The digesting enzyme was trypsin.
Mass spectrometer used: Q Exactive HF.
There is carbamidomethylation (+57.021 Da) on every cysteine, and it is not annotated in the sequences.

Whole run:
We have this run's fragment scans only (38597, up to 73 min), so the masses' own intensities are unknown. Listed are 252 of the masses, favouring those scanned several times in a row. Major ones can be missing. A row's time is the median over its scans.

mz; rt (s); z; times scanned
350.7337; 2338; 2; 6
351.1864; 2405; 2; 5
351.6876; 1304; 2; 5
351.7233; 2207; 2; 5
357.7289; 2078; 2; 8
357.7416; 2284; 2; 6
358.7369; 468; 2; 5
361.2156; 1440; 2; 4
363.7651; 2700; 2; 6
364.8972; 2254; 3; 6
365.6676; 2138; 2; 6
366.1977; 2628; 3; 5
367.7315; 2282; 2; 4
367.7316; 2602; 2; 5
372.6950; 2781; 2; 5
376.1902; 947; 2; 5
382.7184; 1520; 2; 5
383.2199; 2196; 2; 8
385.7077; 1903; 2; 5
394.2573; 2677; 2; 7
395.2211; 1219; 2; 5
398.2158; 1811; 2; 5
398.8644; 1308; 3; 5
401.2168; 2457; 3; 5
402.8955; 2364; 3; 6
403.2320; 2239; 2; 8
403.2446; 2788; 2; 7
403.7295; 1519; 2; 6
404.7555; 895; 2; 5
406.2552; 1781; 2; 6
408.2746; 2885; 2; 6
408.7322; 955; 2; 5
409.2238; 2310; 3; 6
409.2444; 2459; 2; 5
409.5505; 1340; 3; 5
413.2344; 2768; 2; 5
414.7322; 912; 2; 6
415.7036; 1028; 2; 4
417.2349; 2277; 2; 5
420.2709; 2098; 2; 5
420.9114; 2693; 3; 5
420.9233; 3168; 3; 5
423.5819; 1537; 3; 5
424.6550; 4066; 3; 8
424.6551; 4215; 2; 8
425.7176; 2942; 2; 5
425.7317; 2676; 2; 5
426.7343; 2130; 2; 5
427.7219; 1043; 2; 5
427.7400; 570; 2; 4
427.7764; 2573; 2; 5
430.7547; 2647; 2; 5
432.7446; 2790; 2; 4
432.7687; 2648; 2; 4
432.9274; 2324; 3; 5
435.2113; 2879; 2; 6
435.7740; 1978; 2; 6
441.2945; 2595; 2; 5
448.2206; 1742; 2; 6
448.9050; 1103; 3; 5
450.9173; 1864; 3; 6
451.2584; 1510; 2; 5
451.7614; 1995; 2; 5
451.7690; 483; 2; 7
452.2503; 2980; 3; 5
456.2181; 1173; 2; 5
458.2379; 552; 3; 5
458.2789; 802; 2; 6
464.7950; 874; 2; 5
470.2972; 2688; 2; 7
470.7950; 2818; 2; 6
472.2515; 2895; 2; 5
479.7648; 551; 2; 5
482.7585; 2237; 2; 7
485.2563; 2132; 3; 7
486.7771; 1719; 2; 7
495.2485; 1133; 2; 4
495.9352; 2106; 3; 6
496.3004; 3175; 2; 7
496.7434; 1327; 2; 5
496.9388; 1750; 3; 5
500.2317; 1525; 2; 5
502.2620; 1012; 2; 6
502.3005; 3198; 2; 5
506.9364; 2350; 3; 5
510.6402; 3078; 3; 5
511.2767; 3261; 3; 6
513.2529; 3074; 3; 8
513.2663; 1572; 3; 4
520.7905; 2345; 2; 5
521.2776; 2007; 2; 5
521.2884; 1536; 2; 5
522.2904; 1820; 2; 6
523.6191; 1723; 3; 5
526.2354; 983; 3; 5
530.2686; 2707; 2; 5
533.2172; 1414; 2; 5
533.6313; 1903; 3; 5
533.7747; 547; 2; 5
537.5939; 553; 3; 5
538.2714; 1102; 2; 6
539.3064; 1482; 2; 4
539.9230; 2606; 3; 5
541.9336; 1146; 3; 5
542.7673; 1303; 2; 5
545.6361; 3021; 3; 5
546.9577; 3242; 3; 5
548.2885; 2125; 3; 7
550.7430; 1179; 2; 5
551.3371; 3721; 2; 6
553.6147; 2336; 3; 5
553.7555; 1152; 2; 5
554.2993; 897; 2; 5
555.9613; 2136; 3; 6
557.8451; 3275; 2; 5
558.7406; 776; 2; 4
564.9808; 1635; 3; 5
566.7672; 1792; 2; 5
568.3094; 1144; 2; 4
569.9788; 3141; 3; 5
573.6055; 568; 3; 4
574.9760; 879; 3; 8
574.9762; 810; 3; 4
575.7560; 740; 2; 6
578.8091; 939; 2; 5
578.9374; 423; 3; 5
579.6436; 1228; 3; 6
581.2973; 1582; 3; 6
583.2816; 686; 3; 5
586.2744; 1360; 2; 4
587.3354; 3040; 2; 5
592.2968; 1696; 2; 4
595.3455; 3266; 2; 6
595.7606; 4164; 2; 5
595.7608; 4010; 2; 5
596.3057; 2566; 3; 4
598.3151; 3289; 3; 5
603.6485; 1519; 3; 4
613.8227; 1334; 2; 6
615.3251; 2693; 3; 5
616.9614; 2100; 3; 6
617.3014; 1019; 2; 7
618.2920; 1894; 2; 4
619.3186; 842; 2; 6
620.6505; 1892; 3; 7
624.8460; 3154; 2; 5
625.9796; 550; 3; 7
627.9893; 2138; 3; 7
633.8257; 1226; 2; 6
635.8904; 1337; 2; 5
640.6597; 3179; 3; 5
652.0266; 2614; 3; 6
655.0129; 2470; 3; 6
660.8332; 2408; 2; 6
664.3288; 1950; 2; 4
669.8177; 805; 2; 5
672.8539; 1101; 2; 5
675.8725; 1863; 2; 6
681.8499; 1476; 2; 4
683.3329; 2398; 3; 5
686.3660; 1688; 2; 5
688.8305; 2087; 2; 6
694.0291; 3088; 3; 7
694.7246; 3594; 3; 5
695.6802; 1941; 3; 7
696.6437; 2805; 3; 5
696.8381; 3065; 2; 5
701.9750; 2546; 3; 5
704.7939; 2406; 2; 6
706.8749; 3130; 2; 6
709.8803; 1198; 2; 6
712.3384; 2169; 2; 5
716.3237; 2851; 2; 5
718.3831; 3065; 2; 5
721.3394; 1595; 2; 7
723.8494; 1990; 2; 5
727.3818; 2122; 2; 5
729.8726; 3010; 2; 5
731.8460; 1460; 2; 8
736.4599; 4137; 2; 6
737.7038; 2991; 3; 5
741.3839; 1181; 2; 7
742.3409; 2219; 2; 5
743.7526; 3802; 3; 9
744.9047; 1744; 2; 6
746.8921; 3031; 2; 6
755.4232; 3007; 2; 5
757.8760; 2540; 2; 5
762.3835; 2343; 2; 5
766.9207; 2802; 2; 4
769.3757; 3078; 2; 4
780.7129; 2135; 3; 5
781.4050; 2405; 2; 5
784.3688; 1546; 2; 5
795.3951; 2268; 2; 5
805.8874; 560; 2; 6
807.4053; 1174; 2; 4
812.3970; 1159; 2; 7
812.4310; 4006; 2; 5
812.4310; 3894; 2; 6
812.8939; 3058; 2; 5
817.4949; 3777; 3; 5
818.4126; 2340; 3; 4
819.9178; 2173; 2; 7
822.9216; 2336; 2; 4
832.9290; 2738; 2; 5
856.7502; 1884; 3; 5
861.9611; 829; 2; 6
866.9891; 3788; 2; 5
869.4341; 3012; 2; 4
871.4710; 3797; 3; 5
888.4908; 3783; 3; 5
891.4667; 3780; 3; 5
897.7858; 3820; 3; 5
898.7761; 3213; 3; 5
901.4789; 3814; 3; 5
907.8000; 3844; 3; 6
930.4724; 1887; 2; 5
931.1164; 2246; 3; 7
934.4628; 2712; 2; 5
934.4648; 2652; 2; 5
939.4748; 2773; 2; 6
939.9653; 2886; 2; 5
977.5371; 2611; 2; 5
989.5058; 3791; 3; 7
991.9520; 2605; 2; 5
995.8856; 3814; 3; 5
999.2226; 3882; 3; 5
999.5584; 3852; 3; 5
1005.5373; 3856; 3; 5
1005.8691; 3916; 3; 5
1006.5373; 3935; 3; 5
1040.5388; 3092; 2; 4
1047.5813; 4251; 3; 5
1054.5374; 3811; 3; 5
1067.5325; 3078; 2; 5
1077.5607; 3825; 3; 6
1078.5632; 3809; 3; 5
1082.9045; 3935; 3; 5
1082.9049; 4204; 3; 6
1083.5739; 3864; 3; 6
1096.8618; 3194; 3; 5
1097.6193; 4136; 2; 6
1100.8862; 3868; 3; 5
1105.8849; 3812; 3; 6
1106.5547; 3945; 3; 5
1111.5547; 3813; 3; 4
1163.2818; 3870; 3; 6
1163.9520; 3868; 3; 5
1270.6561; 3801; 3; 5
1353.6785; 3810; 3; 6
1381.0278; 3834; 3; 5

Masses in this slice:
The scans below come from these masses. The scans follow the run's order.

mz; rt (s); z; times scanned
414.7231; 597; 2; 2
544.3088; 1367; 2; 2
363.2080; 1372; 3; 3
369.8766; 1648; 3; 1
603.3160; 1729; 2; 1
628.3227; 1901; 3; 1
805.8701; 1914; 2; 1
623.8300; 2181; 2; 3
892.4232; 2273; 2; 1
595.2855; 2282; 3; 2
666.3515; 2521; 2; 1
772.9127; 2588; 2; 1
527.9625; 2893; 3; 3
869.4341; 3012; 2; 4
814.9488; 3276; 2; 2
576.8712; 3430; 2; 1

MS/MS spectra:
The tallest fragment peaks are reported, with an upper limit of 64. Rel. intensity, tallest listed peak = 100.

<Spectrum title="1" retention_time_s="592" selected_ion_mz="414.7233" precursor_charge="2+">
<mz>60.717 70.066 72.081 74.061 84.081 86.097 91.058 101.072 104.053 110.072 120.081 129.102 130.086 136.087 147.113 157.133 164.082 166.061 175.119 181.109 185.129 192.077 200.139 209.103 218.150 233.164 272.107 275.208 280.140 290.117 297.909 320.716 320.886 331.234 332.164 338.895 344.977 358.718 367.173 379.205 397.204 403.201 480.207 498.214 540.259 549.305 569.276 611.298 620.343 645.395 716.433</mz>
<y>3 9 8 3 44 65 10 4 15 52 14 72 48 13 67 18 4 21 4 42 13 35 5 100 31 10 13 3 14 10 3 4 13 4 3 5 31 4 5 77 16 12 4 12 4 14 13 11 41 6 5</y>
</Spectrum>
Sequence: AHASMLAK (near certain, 99%)
Interpreted peaks: 147.113 = y1, 218.150 = y2, 331.234 = y3, 549.305 = y5, 620.343 = y6, 379.205 = y7²⁺, 209.103 = b2, 280.140 = b3, 367.173 = b4, 498.214 = b5, 611.298 = b6, 129.102 = y1-H2O, 130.086 = y1-NH3, 200.139 = y2-H2O, 480.207 = b5-H2O, 181.109 = a2, 157.133 = LA-CO internal, 185.129 = LA internal, 272.107 = ASM-H2O internal, 290.117 = ASM internal, 332.164 = SML internal, 403.201 = ASML internal, 84.081 = imm K-NH3, 86.097 = imm L/I, 104.053 = imm M, 110.072 = imm H

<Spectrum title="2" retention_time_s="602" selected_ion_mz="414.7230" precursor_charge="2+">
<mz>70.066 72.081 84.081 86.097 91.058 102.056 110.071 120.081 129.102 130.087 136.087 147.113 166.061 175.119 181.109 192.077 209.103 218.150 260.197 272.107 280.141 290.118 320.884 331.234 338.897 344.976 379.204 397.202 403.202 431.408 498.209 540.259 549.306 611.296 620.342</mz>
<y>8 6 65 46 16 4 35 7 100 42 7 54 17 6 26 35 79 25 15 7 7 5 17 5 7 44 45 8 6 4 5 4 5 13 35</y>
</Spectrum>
Same precursor as scan 1 and at about the same time. The peaks in common include that scan's b5, b6, y1, y2, y3, y5, y6 and y7²⁺.
Sequence: AHASMLAK (near certain, 99%)
Interpreted peaks: 147.113 = y1, 218.150 = y2, 331.234 = y3, 549.306 = y5, 620.342 = y6, 379.204 = y7²⁺, 209.103 = b2, 280.141 = b3, 498.209 = b5, 611.296 = b6, 129.102 = y1-H2O, 130.087 = y1-NH3, 181.109 = a2, 272.107 = ASM-H2O internal, 290.118 = ASM internal, 403.202 = ASML internal, 84.081 = imm K-NH3, 86.097 = imm L/I, 110.071 = imm H

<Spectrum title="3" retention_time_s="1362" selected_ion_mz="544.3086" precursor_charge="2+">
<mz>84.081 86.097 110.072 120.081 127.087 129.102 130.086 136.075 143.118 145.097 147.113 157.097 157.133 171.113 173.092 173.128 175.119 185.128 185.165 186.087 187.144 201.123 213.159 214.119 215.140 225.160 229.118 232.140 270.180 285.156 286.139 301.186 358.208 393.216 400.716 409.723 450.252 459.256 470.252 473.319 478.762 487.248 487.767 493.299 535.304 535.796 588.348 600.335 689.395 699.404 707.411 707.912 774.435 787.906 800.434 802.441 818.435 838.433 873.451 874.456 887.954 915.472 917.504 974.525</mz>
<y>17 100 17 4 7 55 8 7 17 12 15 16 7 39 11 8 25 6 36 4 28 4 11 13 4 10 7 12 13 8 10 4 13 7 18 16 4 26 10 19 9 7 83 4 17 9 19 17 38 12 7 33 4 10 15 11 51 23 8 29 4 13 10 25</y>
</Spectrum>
Sequence: IGVETDKIGR (likely, 70%); IGVETDKLGR (long shot, 25%)
These differ only by I and L, which have the same mass.
Interpreted peaks, assuming the first: 175.119 = y1, 232.140 = y2, 473.319 = y4, 588.348 = y5, 689.395 = y6, 818.435 = y7, 409.723 = y7²⁺, 917.504 = y8, 459.256 = y8²⁺, 974.525 = y9, 487.767 = y9²⁺, 171.113 = b2, 270.180 = b3, 400.716 = y7-H2O²⁺, 450.252 = y8-H2O²⁺, 478.762 = y9-H2O²⁺, 143.118 = a2, 535.304 = prec-H2O²⁺, 535.796 = prec-NH3²⁺, 129.102 = GV-CO internal, 157.097 = GV internal, 201.123 = VE-CO internal, 229.118 = VE internal, 286.139 = GVE internal, 84.081 = imm K-NH3, 86.097 = imm L/I

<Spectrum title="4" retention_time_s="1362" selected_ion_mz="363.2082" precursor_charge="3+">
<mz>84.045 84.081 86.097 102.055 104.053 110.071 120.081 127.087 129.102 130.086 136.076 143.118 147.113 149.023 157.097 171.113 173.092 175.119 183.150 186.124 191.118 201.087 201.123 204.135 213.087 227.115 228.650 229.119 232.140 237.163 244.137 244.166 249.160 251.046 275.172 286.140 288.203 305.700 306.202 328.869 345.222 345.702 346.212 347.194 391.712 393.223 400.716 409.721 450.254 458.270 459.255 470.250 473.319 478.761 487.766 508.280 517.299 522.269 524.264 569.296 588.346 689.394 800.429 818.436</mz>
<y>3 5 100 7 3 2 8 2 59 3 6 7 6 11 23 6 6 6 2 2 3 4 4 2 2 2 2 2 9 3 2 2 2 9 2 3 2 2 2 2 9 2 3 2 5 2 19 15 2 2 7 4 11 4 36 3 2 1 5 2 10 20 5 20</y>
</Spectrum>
Sequence: IGVETDKIGR (likely, 70%); IGVETDKLGR (long shot, 25%)
These differ only by I and L, which have the same mass.
Interpreted peaks, assuming the first: 175.119 = y1, 232.140 = y2, 345.222 = y3, 473.319 = y4, 237.163 = y4²⁺, 588.346 = y5, 689.394 = y6, 818.436 = y7, 409.721 = y7²⁺, 459.255 = y8²⁺, 487.766 = y9²⁺, 171.113 = b2, 228.650 = y4-NH3²⁺, 800.429 = y7-H2O, 400.716 = y7-H2O²⁺, 450.254 = y8-H2O²⁺, 478.761 = y9-H2O²⁺, 143.118 = a2, 129.102 = GV-CO internal, 157.097 = GV internal, 201.123 = VE-CO internal, 229.119 = VE internal, 286.140 = GVE internal, 84.045 = imm E-H2O, 84.081 = imm K-NH3, 86.097 = imm L/I, 102.055 = imm E

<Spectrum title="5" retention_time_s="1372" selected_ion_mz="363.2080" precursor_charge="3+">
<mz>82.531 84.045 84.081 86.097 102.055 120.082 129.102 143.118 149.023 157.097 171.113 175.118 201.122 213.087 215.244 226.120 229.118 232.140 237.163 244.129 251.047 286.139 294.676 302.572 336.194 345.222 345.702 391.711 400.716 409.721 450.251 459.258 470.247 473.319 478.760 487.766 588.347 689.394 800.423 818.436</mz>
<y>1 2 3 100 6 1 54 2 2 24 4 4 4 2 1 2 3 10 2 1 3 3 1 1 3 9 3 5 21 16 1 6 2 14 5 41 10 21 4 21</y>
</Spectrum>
Sequence: IGVETDKIGR (likely, 70%); IGVETDKLGR (long shot, 25%)
These differ only by I and L, which have the same mass.
Interpreted peaks, assuming the first: 175.118 = y1, 232.140 = y2, 345.222 = y3, 473.319 = y4, 237.163 = y4²⁺, 588.347 = y5, 294.676 = y5²⁺, 689.394 = y6, 818.436 = y7, 409.721 = y7²⁺, 459.258 = y8²⁺, 487.766 = y9²⁺, 171.113 = b2, 336.194 = y6-H2O²⁺, 800.423 = y7-H2O, 400.716 = y7-H2O²⁺, 450.251 = y8-H2O²⁺, 478.760 = y9-H2O²⁺, 143.118 = a2, 129.102 = GV-CO internal, 157.097 = GV internal, 201.122 = VE-CO internal, 229.118 = VE internal, 244.129 = DK internal, 286.139 = GVE internal, 84.045 = imm E-H2O, 84.081 = imm K-NH3, 86.097 = imm L/I, 102.055 = imm E

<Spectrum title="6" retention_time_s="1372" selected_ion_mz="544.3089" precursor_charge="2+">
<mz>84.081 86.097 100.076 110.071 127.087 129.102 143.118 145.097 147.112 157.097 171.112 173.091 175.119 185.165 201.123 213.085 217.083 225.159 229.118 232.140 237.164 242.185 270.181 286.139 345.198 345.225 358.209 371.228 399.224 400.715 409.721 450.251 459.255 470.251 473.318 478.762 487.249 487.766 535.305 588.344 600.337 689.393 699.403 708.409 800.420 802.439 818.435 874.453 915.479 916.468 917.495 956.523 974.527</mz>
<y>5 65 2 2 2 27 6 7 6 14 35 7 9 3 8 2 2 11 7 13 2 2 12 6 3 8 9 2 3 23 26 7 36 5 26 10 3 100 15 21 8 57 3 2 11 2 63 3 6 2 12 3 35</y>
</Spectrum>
Sequence: IGVETDKIGR (likely, 70%); IGVETDKLGR (long shot, 25%)
These differ only by I and L, which have the same mass.
Interpreted peaks, assuming the first: 175.119 = y1, 232.140 = y2, 345.225 = y3, 473.318 = y4, 588.344 = y5, 689.393 = y6, 345.198 = y6²⁺, 818.435 = y7, 409.721 = y7²⁺, 917.495 = y8, 459.255 = y8²⁺, 974.527 = y9, 487.766 = y9²⁺, 171.112 = b2, 270.181 = b3, 399.224 = b4, 800.420 = y7-H2O, 400.715 = y7-H2O²⁺, 450.251 = y8-H2O²⁺, 956.523 = y9-H2O, 478.762 = y9-H2O²⁺, 143.118 = a2, 242.185 = a3, 371.228 = a4, 535.305 = prec-H2O²⁺, 129.102 = GV-CO internal, 157.097 = GV internal, 201.123 = VE-CO internal, 217.083 = TD internal, 229.118 = VE internal, 286.139 = GVE internal, 84.081 = imm K-NH3, 86.097 = imm L/I

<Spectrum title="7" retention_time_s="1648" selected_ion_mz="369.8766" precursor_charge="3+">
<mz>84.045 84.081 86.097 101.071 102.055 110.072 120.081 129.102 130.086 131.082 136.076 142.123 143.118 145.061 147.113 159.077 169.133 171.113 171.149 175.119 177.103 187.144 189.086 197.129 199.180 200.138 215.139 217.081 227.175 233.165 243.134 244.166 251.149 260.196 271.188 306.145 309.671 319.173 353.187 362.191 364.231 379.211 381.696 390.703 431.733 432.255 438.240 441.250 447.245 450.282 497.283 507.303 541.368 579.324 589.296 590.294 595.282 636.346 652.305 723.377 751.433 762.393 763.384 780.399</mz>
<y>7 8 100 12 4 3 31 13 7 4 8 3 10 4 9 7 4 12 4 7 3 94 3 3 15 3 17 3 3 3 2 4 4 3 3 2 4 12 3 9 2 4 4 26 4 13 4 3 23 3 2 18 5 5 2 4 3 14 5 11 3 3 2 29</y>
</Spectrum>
Sequence: TLLGSQ(+0.98)GFRK (near certain, 99%)
Interpreted peaks: 147.113 = y1, 450.282 = y3, 507.303 = y4, 636.346 = y5, 723.377 = y6, 362.191 = y6²⁺, 780.399 = y7, 390.703 = y7²⁺, 447.245 = y8²⁺, 215.139 = b2, 129.102 = y1-H2O, 130.086 = y1-NH3, 353.187 = y6-H2O²⁺, 762.393 = y7-H2O, 381.696 = y7-H2O²⁺, 438.240 = y8-H2O²⁺, 197.129 = b2-H2O, 187.144 = a2, 143.118 = LG-CO internal, 145.061 = GS internal, 171.113 = LG internal, 189.086 = SQ(+0.98)-CO internal, 199.180 = LL-CO internal, 217.081 = SQ(+0.98) internal, 227.175 = LL internal, 84.081 = imm K-NH3, 86.097 = imm L/I, 120.081 = imm F

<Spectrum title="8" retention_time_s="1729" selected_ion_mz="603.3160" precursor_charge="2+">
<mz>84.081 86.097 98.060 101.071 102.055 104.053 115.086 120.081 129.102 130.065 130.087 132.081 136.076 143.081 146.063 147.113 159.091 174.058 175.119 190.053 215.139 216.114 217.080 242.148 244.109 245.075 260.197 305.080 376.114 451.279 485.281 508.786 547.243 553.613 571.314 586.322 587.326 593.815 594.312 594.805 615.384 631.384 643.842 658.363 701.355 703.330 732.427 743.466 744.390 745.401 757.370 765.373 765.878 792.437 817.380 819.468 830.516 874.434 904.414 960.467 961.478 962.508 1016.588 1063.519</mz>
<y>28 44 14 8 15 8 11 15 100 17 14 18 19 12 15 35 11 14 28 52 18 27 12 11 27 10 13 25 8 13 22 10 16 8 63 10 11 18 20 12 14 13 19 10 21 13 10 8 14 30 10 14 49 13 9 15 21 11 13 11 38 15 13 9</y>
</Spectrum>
Sequence: (+42.01)-M(+15.99)DASKLNQLK (near certain, 99%)
Interpreted peaks: 147.113 = y1, 260.197 = y2, 615.384 = y5, 743.466 = y6, 830.516 = y7, 451.279 = y8²⁺, 1016.588 = y9, 508.786 = y9²⁺, 190.053 = b1, 305.080 = b2, 376.114 = b3, 129.102 = y1-H2O, 130.087 = y1-NH3, 485.281 = y4-NH3, 571.314 = prec-CH4SO²⁺, 594.312 = prec-H2O²⁺, 594.805 = prec-NH3²⁺, 84.081 = imm K-NH3, 86.097 = imm L/I, 101.071 = imm Q, 104.053 = imm M

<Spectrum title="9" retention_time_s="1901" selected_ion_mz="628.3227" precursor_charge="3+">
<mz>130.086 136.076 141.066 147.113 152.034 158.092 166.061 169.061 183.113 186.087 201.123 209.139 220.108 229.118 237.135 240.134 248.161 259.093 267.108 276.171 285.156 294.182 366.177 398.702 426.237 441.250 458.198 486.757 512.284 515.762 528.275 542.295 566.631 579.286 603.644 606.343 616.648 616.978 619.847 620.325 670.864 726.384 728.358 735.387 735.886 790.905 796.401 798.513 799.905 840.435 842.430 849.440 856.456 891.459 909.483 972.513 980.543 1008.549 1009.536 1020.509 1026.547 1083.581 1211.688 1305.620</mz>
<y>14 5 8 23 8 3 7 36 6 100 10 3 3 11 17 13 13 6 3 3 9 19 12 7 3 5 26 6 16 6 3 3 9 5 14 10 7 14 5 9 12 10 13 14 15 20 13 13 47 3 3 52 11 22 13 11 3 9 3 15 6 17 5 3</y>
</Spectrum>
Sequence: GQVEEEKGGIKTDAFFK (near certain, 99%)
Interpreted peaks: 147.113 = y1, 294.182 = y2, 441.250 = y3, 512.284 = y4, 728.358 = y6, 856.456 = y7, 1083.581 = y10, 542.295 = y10²⁺, 1211.688 = y11, 606.343 = y11²⁺, 670.864 = y12²⁺, 735.387 = y13²⁺, 799.905 = y14²⁺, 849.440 = y15²⁺, 566.631 = y15³⁺, 186.087 = b2, 285.156 = b3, 130.086 = y1-NH3, 276.171 = y2-H2O, 1008.549 = y9-H2O, 1009.536 = y9-NH3, 726.384 = y13-H2O²⁺, 790.905 = y14-H2O²⁺, 840.435 = y15-H2O²⁺, 169.061 = b2-NH3, 158.092 = a2, 201.123 = VE-CO internal, 229.118 = VE internal, 259.093 = EE internal, 735.886 = y13²⁺ 13C

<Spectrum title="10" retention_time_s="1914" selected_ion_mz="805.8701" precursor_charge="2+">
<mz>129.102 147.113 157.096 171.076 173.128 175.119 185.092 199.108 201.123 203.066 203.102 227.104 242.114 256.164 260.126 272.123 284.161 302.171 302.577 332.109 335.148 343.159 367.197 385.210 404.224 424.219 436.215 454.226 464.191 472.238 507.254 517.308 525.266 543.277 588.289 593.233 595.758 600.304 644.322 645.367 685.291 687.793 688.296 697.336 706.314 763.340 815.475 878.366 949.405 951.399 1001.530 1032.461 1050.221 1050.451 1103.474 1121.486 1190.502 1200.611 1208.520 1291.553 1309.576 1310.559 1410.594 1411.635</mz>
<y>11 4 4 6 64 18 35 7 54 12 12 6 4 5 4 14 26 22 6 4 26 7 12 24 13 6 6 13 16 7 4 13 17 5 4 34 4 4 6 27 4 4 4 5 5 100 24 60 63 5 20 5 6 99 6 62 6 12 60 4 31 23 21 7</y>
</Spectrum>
Sequence: SLTTSATADGIEECR (near certain, 99%)
Interpreted peaks: 175.119 = y1, 335.148 = y2, 464.191 = y3, 593.233 = y4, 706.314 = y5, 763.340 = y6, 878.366 = y7, 949.405 = y8, 1050.451 = y9, 1121.486 = y10, 1208.520 = y11, 1309.576 = y12, 201.123 = b2, 302.171 = b3, 1103.474 = y10-H2O, 1190.502 = y11-H2O, 595.758 = y11-H2O²⁺, 1291.553 = y12-H2O, 284.161 = b3-H2O, 385.210 = b4-H2O, 472.238 = b5-H2O, 543.277 = b6-H2O, 644.322 = b7-H2O, 173.128 = a2, 185.092 = TT-H2O internal, 203.102 = TT internal, 242.114 = TSA-H2O internal, 260.126 = TSA internal

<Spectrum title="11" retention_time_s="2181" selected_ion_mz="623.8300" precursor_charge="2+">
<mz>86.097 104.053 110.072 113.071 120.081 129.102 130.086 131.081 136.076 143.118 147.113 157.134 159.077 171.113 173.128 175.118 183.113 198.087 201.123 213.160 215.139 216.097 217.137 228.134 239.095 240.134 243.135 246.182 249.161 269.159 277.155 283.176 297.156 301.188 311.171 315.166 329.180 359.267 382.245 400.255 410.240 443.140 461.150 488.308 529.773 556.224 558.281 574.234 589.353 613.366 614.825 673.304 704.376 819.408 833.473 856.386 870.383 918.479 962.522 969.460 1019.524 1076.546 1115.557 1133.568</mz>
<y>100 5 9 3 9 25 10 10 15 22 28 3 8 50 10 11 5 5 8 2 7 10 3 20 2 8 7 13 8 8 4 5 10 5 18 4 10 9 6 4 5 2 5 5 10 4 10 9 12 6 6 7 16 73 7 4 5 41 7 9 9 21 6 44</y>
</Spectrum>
Sequence: LGGTVDDTELVK (near certain, 99%)
Interpreted peaks: 147.113 = y1, 246.182 = y2, 359.267 = y3, 488.308 = y4, 589.353 = y5, 704.376 = y6, 819.408 = y7, 918.479 = y8, 1019.524 = y9, 1076.546 = y10, 1133.568 = y11, 171.113 = b2, 228.134 = b3, 329.180 = b4, 129.102 = y1-H2O, 130.086 = y1-NH3, 529.773 = y10-H2O²⁺, 1115.557 = y11-H2O, 558.281 = y11-H2O²⁺, 311.171 = b4-H2O, 410.240 = b5-H2O, 870.383 = b9-H2O, 143.118 = a2, 301.188 = a4, 614.825 = prec-H2O²⁺, 131.081 = GT-CO internal, 159.077 = GT internal, 173.128 = TV-CO internal, 183.113 = TV-H2O internal, 198.087 = GGT-H2O internal, 201.123 = TV internal, 213.160 = LV internal, 215.139 = EL-CO internal, 216.097 = GGT internal, 243.135 = EL internal, 315.166 = GGTV internal, 461.150 = DDTE internal, 86.097 = imm L/I

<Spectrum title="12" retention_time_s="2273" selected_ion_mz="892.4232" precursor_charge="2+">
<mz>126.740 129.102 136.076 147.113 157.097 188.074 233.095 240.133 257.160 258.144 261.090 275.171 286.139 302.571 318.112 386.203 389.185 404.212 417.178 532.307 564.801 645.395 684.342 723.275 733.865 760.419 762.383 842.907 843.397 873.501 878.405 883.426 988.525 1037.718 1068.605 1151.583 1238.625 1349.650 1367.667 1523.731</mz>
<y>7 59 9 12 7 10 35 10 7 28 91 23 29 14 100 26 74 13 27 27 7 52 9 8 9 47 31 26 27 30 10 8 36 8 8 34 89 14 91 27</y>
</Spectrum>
Sequence: MEGVESYDIDIKEQK (near certain, 99%)
Interpreted peaks: 147.113 = y1, 275.171 = y2, 404.212 = y3, 532.307 = y4, 645.395 = y5, 760.419 = y6, 873.501 = y7, 988.525 = y8, 1151.583 = y9, 1238.625 = y10, 1367.667 = y11, 684.342 = y11²⁺, 733.865 = y12²⁺, 762.383 = y13²⁺, 261.090 = b2, 318.112 = b3, 417.178 = b4, 129.102 = y1-H2O, 257.160 = y2-H2O, 258.144 = y2-NH3, 386.203 = y3-H2O, 1349.650 = y11-H2O, 233.095 = a2, 389.185 = a4, 883.426 = prec-H2O²⁺, 157.097 = GV internal, 286.139 = EGV internal, 136.076 = imm Y

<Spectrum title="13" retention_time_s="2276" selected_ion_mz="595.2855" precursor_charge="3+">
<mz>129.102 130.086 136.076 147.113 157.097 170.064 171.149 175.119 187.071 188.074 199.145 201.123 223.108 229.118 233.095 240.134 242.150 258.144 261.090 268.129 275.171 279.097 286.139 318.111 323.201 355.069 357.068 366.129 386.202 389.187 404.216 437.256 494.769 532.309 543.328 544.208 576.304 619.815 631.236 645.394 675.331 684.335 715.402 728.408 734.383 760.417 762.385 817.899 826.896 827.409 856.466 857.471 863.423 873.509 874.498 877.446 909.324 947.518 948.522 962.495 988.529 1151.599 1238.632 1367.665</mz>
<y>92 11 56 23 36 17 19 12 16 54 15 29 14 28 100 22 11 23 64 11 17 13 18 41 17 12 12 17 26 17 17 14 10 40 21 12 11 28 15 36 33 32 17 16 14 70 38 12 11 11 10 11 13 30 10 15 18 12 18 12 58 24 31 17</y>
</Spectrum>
The same neutral mass as scan 12, at another charge and at about the same time. Recurring here: scan 12's y6, y7, y8, y9, y10, y11, y11²⁺ and y13²⁺.
Sequence: MEGVESYDIDIKEQK (near certain, 99%)
Interpreted peaks: 147.113 = y1, 275.171 = y2, 404.216 = y3, 532.309 = y4, 645.394 = y5, 323.201 = y5²⁺, 760.417 = y6, 873.509 = y7, 437.256 = y7²⁺, 988.529 = y8, 494.769 = y8²⁺, 1151.599 = y9, 576.304 = y9²⁺, 1238.632 = y10, 619.815 = y10²⁺, 1367.665 = y11, 684.335 = y11²⁺, 762.385 = y13²⁺, 826.896 = y14²⁺, 261.090 = b2, 318.111 = b3, 129.102 = y1-H2O, 130.086 = y1-NH3, 258.144 = y2-NH3, 386.202 = y3-H2O, 856.466 = y7-NH3, 675.331 = y11-H2O²⁺, 817.899 = y14-H2O²⁺, 233.095 = a2, 157.097 = GV internal, 187.071 = EG internal, 201.123 = VE-CO internal, 229.118 = VE internal, 268.129 = EGV-H2O internal, 279.097 = YD internal, 286.139 = EGV internal, 366.129 = SYD internal, 136.076 = imm Y, 857.471 = y7-NH3 13C

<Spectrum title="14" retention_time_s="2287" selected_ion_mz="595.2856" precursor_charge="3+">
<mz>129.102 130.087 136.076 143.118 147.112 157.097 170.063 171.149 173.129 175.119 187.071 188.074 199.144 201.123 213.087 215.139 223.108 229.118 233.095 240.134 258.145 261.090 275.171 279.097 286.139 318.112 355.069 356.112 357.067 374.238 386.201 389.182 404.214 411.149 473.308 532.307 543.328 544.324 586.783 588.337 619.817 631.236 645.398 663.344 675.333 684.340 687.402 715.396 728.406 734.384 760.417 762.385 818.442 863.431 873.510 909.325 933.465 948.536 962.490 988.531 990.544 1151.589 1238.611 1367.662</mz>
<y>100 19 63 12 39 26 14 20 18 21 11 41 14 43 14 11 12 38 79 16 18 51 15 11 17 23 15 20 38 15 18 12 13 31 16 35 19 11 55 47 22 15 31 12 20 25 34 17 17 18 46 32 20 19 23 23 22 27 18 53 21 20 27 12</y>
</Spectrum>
Same precursor as scan 13 and at about the same time. The peaks in common include that scan's y7, y8, y9, y10, y10²⁺, y11, y11²⁺ and y13²⁺.
Sequence: MEGVESYDIDIKEQK (near certain, 99%)
Interpreted peaks: 147.112 = y1, 275.171 = y2, 404.214 = y3, 532.307 = y4, 645.398 = y5, 760.417 = y6, 873.510 = y7, 988.531 = y8, 1151.589 = y9, 1238.611 = y10, 619.817 = y10²⁺, 1367.662 = y11, 684.340 = y11²⁺, 762.385 = y13²⁺, 261.090 = b2, 318.112 = b3, 129.102 = y1-H2O, 130.087 = y1-NH3, 258.145 = y2-NH3, 386.201 = y3-H2O, 675.333 = y11-H2O²⁺, 233.095 = a2, 157.097 = GV internal, 187.071 = EG internal, 201.123 = VE-CO internal, 229.118 = VE internal, 279.097 = YD internal, 286.139 = EGV internal, 136.076 = imm Y
Probable second peptide in the scan: QEDMVDVNLK (2+, m/z 595.79): 374.238 = y3, 473.308 = y4, 588.337 = y5, 687.402 = y6, 818.442 = y7, 933.465 = y8

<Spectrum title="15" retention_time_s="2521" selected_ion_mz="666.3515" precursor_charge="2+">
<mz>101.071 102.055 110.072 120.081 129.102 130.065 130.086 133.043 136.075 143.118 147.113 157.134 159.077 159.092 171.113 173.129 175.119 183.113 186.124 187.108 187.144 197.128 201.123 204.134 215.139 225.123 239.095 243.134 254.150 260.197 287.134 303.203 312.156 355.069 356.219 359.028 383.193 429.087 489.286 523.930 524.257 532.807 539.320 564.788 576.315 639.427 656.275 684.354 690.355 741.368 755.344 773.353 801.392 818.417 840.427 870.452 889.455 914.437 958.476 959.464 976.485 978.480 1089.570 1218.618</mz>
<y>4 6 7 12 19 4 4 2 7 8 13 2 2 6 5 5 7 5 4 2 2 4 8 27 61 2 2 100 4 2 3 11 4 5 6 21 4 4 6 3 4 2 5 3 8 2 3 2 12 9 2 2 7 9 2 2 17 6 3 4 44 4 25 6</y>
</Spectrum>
Sequence: IEISAQNSWVGK (near certain, 99%)
Interpreted peaks: 147.113 = y1, 204.134 = y2, 303.203 = y3, 489.286 = y4, 576.315 = y5, 690.355 = y6, 818.417 = y7, 889.455 = y8, 976.485 = y9, 1089.570 = y10, 1218.618 = y11, 243.134 = b2, 356.219 = b3, 129.102 = y1-H2O, 130.086 = y1-NH3, 186.124 = y2-H2O, 187.108 = y2-NH3, 801.392 = y7-NH3, 958.476 = y9-H2O, 959.464 = y9-NH3, 225.123 = b2-H2O, 215.139 = a2, 159.077 = SA internal, 173.129 = IS-CO internal, 183.113 = IS-H2O internal, 201.123 = IS internal, 287.134 = SAQ internal, 101.071 = imm Q, 102.055 = imm E, 159.092 = imm W

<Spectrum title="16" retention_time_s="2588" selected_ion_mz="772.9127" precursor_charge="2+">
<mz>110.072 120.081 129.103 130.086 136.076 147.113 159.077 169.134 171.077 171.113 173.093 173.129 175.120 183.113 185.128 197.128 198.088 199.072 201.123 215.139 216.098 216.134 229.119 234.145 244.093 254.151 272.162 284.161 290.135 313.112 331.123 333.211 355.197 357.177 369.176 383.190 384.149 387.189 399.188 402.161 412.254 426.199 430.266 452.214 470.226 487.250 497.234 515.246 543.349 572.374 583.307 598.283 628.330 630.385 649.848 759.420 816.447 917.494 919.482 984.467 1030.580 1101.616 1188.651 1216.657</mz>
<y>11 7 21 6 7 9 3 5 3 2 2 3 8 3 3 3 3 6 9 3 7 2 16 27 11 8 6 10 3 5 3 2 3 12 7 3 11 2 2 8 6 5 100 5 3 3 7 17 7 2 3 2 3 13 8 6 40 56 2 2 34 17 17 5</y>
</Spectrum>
Sequence: IDQSALTGESLPVSK (near certain, 99%)
Interpreted peaks: 147.113 = y1, 234.145 = y2, 333.211 = y3, 430.266 = y4, 543.349 = y5, 630.385 = y6, 759.420 = y7, 816.447 = y8, 917.494 = y9, 1030.580 = y10, 1101.616 = y11, 1188.651 = y12, 229.119 = b2, 357.177 = b3, 515.246 = b5, 628.330 = b6, 129.103 = y1-H2O, 130.086 = y1-NH3, 216.134 = y2-H2O, 412.254 = y4-H2O, 649.848 = y13-H2O²⁺, 426.199 = b4-H2O, 497.234 = b5-H2O, 984.467 = b10-H2O, 201.123 = a2, 487.250 = a5, 159.077 = SA internal, 169.134 = PV-CO internal, 185.128 = AL internal, 197.128 = PV internal, 198.088 = QS-H2O internal, 215.139 = LT internal, 216.098 = QS internal, 244.093 = DQ internal, 254.151 = SAL-H2O internal, 272.162 = SAL internal, 284.161 = PVS internal, 313.112 = DQS-H2O internal, 331.123 = DQS internal, 387.189 = GESL internal, 402.161 = DQSA internal

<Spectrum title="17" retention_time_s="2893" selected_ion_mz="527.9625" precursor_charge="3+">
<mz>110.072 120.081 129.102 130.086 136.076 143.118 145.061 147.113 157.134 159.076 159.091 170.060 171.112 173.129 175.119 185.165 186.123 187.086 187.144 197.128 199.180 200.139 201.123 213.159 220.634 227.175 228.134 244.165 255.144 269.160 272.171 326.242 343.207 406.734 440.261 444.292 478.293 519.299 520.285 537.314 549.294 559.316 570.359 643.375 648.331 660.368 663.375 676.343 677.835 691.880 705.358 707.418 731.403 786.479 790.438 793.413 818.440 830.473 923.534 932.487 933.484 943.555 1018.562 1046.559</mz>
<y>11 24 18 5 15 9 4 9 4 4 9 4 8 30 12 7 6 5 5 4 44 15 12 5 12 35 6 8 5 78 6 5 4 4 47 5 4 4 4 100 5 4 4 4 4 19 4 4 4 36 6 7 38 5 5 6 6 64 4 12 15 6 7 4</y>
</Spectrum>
Sequence: LLGN(+0.98)FDLTGIPPAPR (toss-up, 50%); LLGNFDLTGIPPAPR via the M+1 peak (toss-up, 45%)
Either deamidation, or the instrument picked a heavier isotope.
Interpreted peaks, assuming the first: 175.119 = y1, 272.171 = y2, 343.207 = y3, 440.261 = y4, 220.634 = y4²⁺, 537.314 = y5, 269.160 = y5²⁺, 707.418 = y7, 227.175 = b2, 255.144 = y2-NH3, 520.285 = y5-NH3, 1018.562 = y10-H2O, 199.180 = a2, 143.118 = LG-CO internal, 159.076 = TG internal, 171.112 = LG internal, 120.081 = imm F

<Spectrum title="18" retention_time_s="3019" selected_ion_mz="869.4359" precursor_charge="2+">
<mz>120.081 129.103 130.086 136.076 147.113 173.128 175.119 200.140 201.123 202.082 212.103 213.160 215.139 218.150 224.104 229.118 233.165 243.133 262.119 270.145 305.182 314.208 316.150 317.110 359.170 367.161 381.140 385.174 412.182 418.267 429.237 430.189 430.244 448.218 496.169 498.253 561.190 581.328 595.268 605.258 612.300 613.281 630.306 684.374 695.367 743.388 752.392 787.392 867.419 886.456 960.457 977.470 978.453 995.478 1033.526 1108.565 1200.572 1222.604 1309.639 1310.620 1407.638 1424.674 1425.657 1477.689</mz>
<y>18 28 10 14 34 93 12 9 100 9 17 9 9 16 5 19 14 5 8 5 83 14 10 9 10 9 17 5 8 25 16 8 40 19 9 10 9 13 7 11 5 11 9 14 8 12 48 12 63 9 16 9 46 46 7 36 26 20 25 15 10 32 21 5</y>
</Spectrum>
Sequence: SLLDSNLQDGNYISAK (near certain, 99%)
Interpreted peaks: 147.113 = y1, 218.150 = y2, 305.182 = y3, 418.267 = y4, 581.328 = y5, 695.367 = y6, 752.392 = y7, 867.419 = y8, 995.478 = y9, 1108.565 = y10, 1222.604 = y11, 1309.639 = y12, 1424.674 = y13, 201.123 = b2, 314.208 = b3, 429.237 = b4, 630.306 = b6, 743.388 = b7, 129.103 = y1-H2O, 130.086 = y1-NH3, 200.140 = y2-H2O, 977.470 = y9-H2O, 978.453 = y9-NH3, 1407.638 = y13-NH3, 612.300 = b6-H2O, 613.281 = b6-NH3, 173.128 = a2, 202.082 = SN internal, 229.118 = LD internal, 316.150 = LDS internal, 317.110 = DSN internal, 448.218 = GNYI internal, 136.076 = imm Y

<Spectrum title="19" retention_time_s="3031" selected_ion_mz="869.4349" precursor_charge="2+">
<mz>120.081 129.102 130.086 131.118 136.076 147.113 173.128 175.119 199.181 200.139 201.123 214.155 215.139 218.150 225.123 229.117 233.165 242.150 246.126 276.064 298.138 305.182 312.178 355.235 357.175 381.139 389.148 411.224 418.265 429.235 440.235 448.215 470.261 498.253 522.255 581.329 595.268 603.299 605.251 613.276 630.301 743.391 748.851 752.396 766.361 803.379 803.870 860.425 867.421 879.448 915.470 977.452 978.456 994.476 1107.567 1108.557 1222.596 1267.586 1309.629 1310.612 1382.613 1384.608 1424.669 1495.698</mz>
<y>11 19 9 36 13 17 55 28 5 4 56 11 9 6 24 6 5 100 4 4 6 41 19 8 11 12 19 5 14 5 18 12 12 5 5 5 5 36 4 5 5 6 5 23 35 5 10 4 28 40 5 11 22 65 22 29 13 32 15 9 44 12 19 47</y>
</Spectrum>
Same precursor as scan 18 and at about the same time. Shared peaks include scan 18's y4, y5, y7, y8, y10, y11, y12 and y13.
Sequence: SLLDSNLQDGNYISAK (near certain, 99%)
Interpreted peaks: 147.113 = y1, 218.150 = y2, 305.182 = y3, 418.265 = y4, 581.329 = y5, 752.396 = y7, 867.421 = y8, 1108.557 = y10, 1222.596 = y11, 1309.629 = y12, 1424.669 = y13, 201.123 = b2, 429.235 = b4, 630.301 = b6, 743.391 = b7, 129.102 = y1-H2O, 130.086 = y1-NH3, 200.139 = y2-H2O, 977.452 = y9-H2O, 978.456 = y9-NH3, 603.299 = y11-NH3²⁺, 411.224 = b4-H2O, 613.276 = b6-NH3, 173.128 = a2, 860.425 = prec-H2O²⁺, 357.175 = LQD internal, 136.076 = imm Y

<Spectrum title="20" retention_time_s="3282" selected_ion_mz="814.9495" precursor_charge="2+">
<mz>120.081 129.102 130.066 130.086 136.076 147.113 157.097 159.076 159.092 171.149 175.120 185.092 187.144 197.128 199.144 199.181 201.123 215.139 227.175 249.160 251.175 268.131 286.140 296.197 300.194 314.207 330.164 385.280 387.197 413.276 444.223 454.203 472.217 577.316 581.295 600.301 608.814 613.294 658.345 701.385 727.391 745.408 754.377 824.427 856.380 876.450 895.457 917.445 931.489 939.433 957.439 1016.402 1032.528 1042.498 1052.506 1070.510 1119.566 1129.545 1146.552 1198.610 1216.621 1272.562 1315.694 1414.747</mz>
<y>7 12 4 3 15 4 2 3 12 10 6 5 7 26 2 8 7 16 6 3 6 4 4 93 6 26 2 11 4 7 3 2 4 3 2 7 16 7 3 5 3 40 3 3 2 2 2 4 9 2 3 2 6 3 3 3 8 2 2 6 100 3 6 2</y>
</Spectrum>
Sequence: ITVVPSTWPASETLK (near certain, 99%)
Interpreted peaks: 147.113 = y1, 577.316 = y5, 745.408 = y7, 931.489 = y8, 1032.528 = y9, 1119.566 = y10, 1216.621 = y11, 608.814 = y11²⁺, 1315.694 = y12, 658.345 = y12²⁺, 1414.747 = y13, 215.139 = b2, 314.207 = b3, 413.276 = b4, 129.102 = y1-H2O, 130.086 = y1-NH3, 727.391 = y7-H2O, 1198.610 = y11-H2O, 600.301 = y11-NH3²⁺, 197.128 = b2-H2O, 296.197 = b3-H2O, 187.144 = a2, 385.280 = a4, 157.097 = PS-CO internal, 159.076 = AS internal, 171.149 = VV-CO internal, 185.092 = PS internal, 199.144 = VV internal, 201.123 = TV internal, 268.131 = PST-H2O internal, 286.140 = PST internal, 300.194 = TVV internal, 472.217 = PSTW internal, 159.092 = imm W

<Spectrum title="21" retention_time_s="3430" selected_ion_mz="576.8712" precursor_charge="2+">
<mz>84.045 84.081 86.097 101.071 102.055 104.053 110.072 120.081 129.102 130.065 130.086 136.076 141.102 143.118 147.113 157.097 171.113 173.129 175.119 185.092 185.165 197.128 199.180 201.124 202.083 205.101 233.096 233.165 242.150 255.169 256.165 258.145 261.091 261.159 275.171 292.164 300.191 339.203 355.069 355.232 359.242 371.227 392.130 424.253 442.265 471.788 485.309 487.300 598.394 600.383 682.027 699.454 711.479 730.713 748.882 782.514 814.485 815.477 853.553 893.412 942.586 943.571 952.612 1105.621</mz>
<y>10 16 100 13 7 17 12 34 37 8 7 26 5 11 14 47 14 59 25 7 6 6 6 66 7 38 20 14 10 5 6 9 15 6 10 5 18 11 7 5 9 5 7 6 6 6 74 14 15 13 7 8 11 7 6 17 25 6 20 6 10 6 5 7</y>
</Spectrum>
Sequence: SLVAALIPLQK (near certain, 99%)
Interpreted peaks: 147.113 = y1, 275.171 = y2, 485.309 = y4, 598.394 = y5, 711.479 = y6, 782.514 = y7, 853.553 = y8, 952.612 = y9, 201.124 = b2, 300.191 = b3, 371.227 = b4, 442.265 = b5, 129.102 = y1-H2O, 130.086 = y1-NH3, 258.145 = y2-NH3, 424.253 = b5-H2O, 173.129 = a2, 143.118 = VA-CO internal, 171.113 = VA internal, 242.150 = LQ internal, 256.165 = AAL internal, 339.203 = PLQ internal, 355.232 = LVAA internal, 84.045 = imm Q-NH3, 84.081 = imm K-NH3, 86.097 = imm L/I, 101.071 = imm Q
Probable second peptide in the scan: TMEMMYKDVIQALR (3+, m/z 576.95): 175.119 = y1, 233.096 = b2, 359.242 = y3, 487.300 = y4, 600.383 = y5, 699.454 = y6

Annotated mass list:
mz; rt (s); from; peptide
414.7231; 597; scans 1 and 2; AHASMLAK
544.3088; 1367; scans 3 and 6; IGVETDKIGR (I or L uncertain)
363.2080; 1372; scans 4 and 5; IGVETDKIGR (I or L uncertain)
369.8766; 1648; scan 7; TLLGSQ(+0.98)GFRK
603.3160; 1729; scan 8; (+42.01)-M(+15.99)DASKLNQLK
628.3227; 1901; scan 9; GQVEEEKGGIKTDAFFK
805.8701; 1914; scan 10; SLTTSATADGIEECR
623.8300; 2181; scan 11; LGGTVDDTELVK
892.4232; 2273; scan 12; MEGVESYDIDIKEQK
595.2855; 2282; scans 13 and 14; MEGVESYDIDIKEQK
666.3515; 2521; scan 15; IEISAQNSWVGK
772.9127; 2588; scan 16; IDQSALTGESLPVSK
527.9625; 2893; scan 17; LLGN(+0.98)FDLTGIPPAPR (uncertain)
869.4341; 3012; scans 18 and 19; SLLDSNLQDGNYISAK
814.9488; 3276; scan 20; ITVVPSTWPASETLK
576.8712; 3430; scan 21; SLVAALIPLQK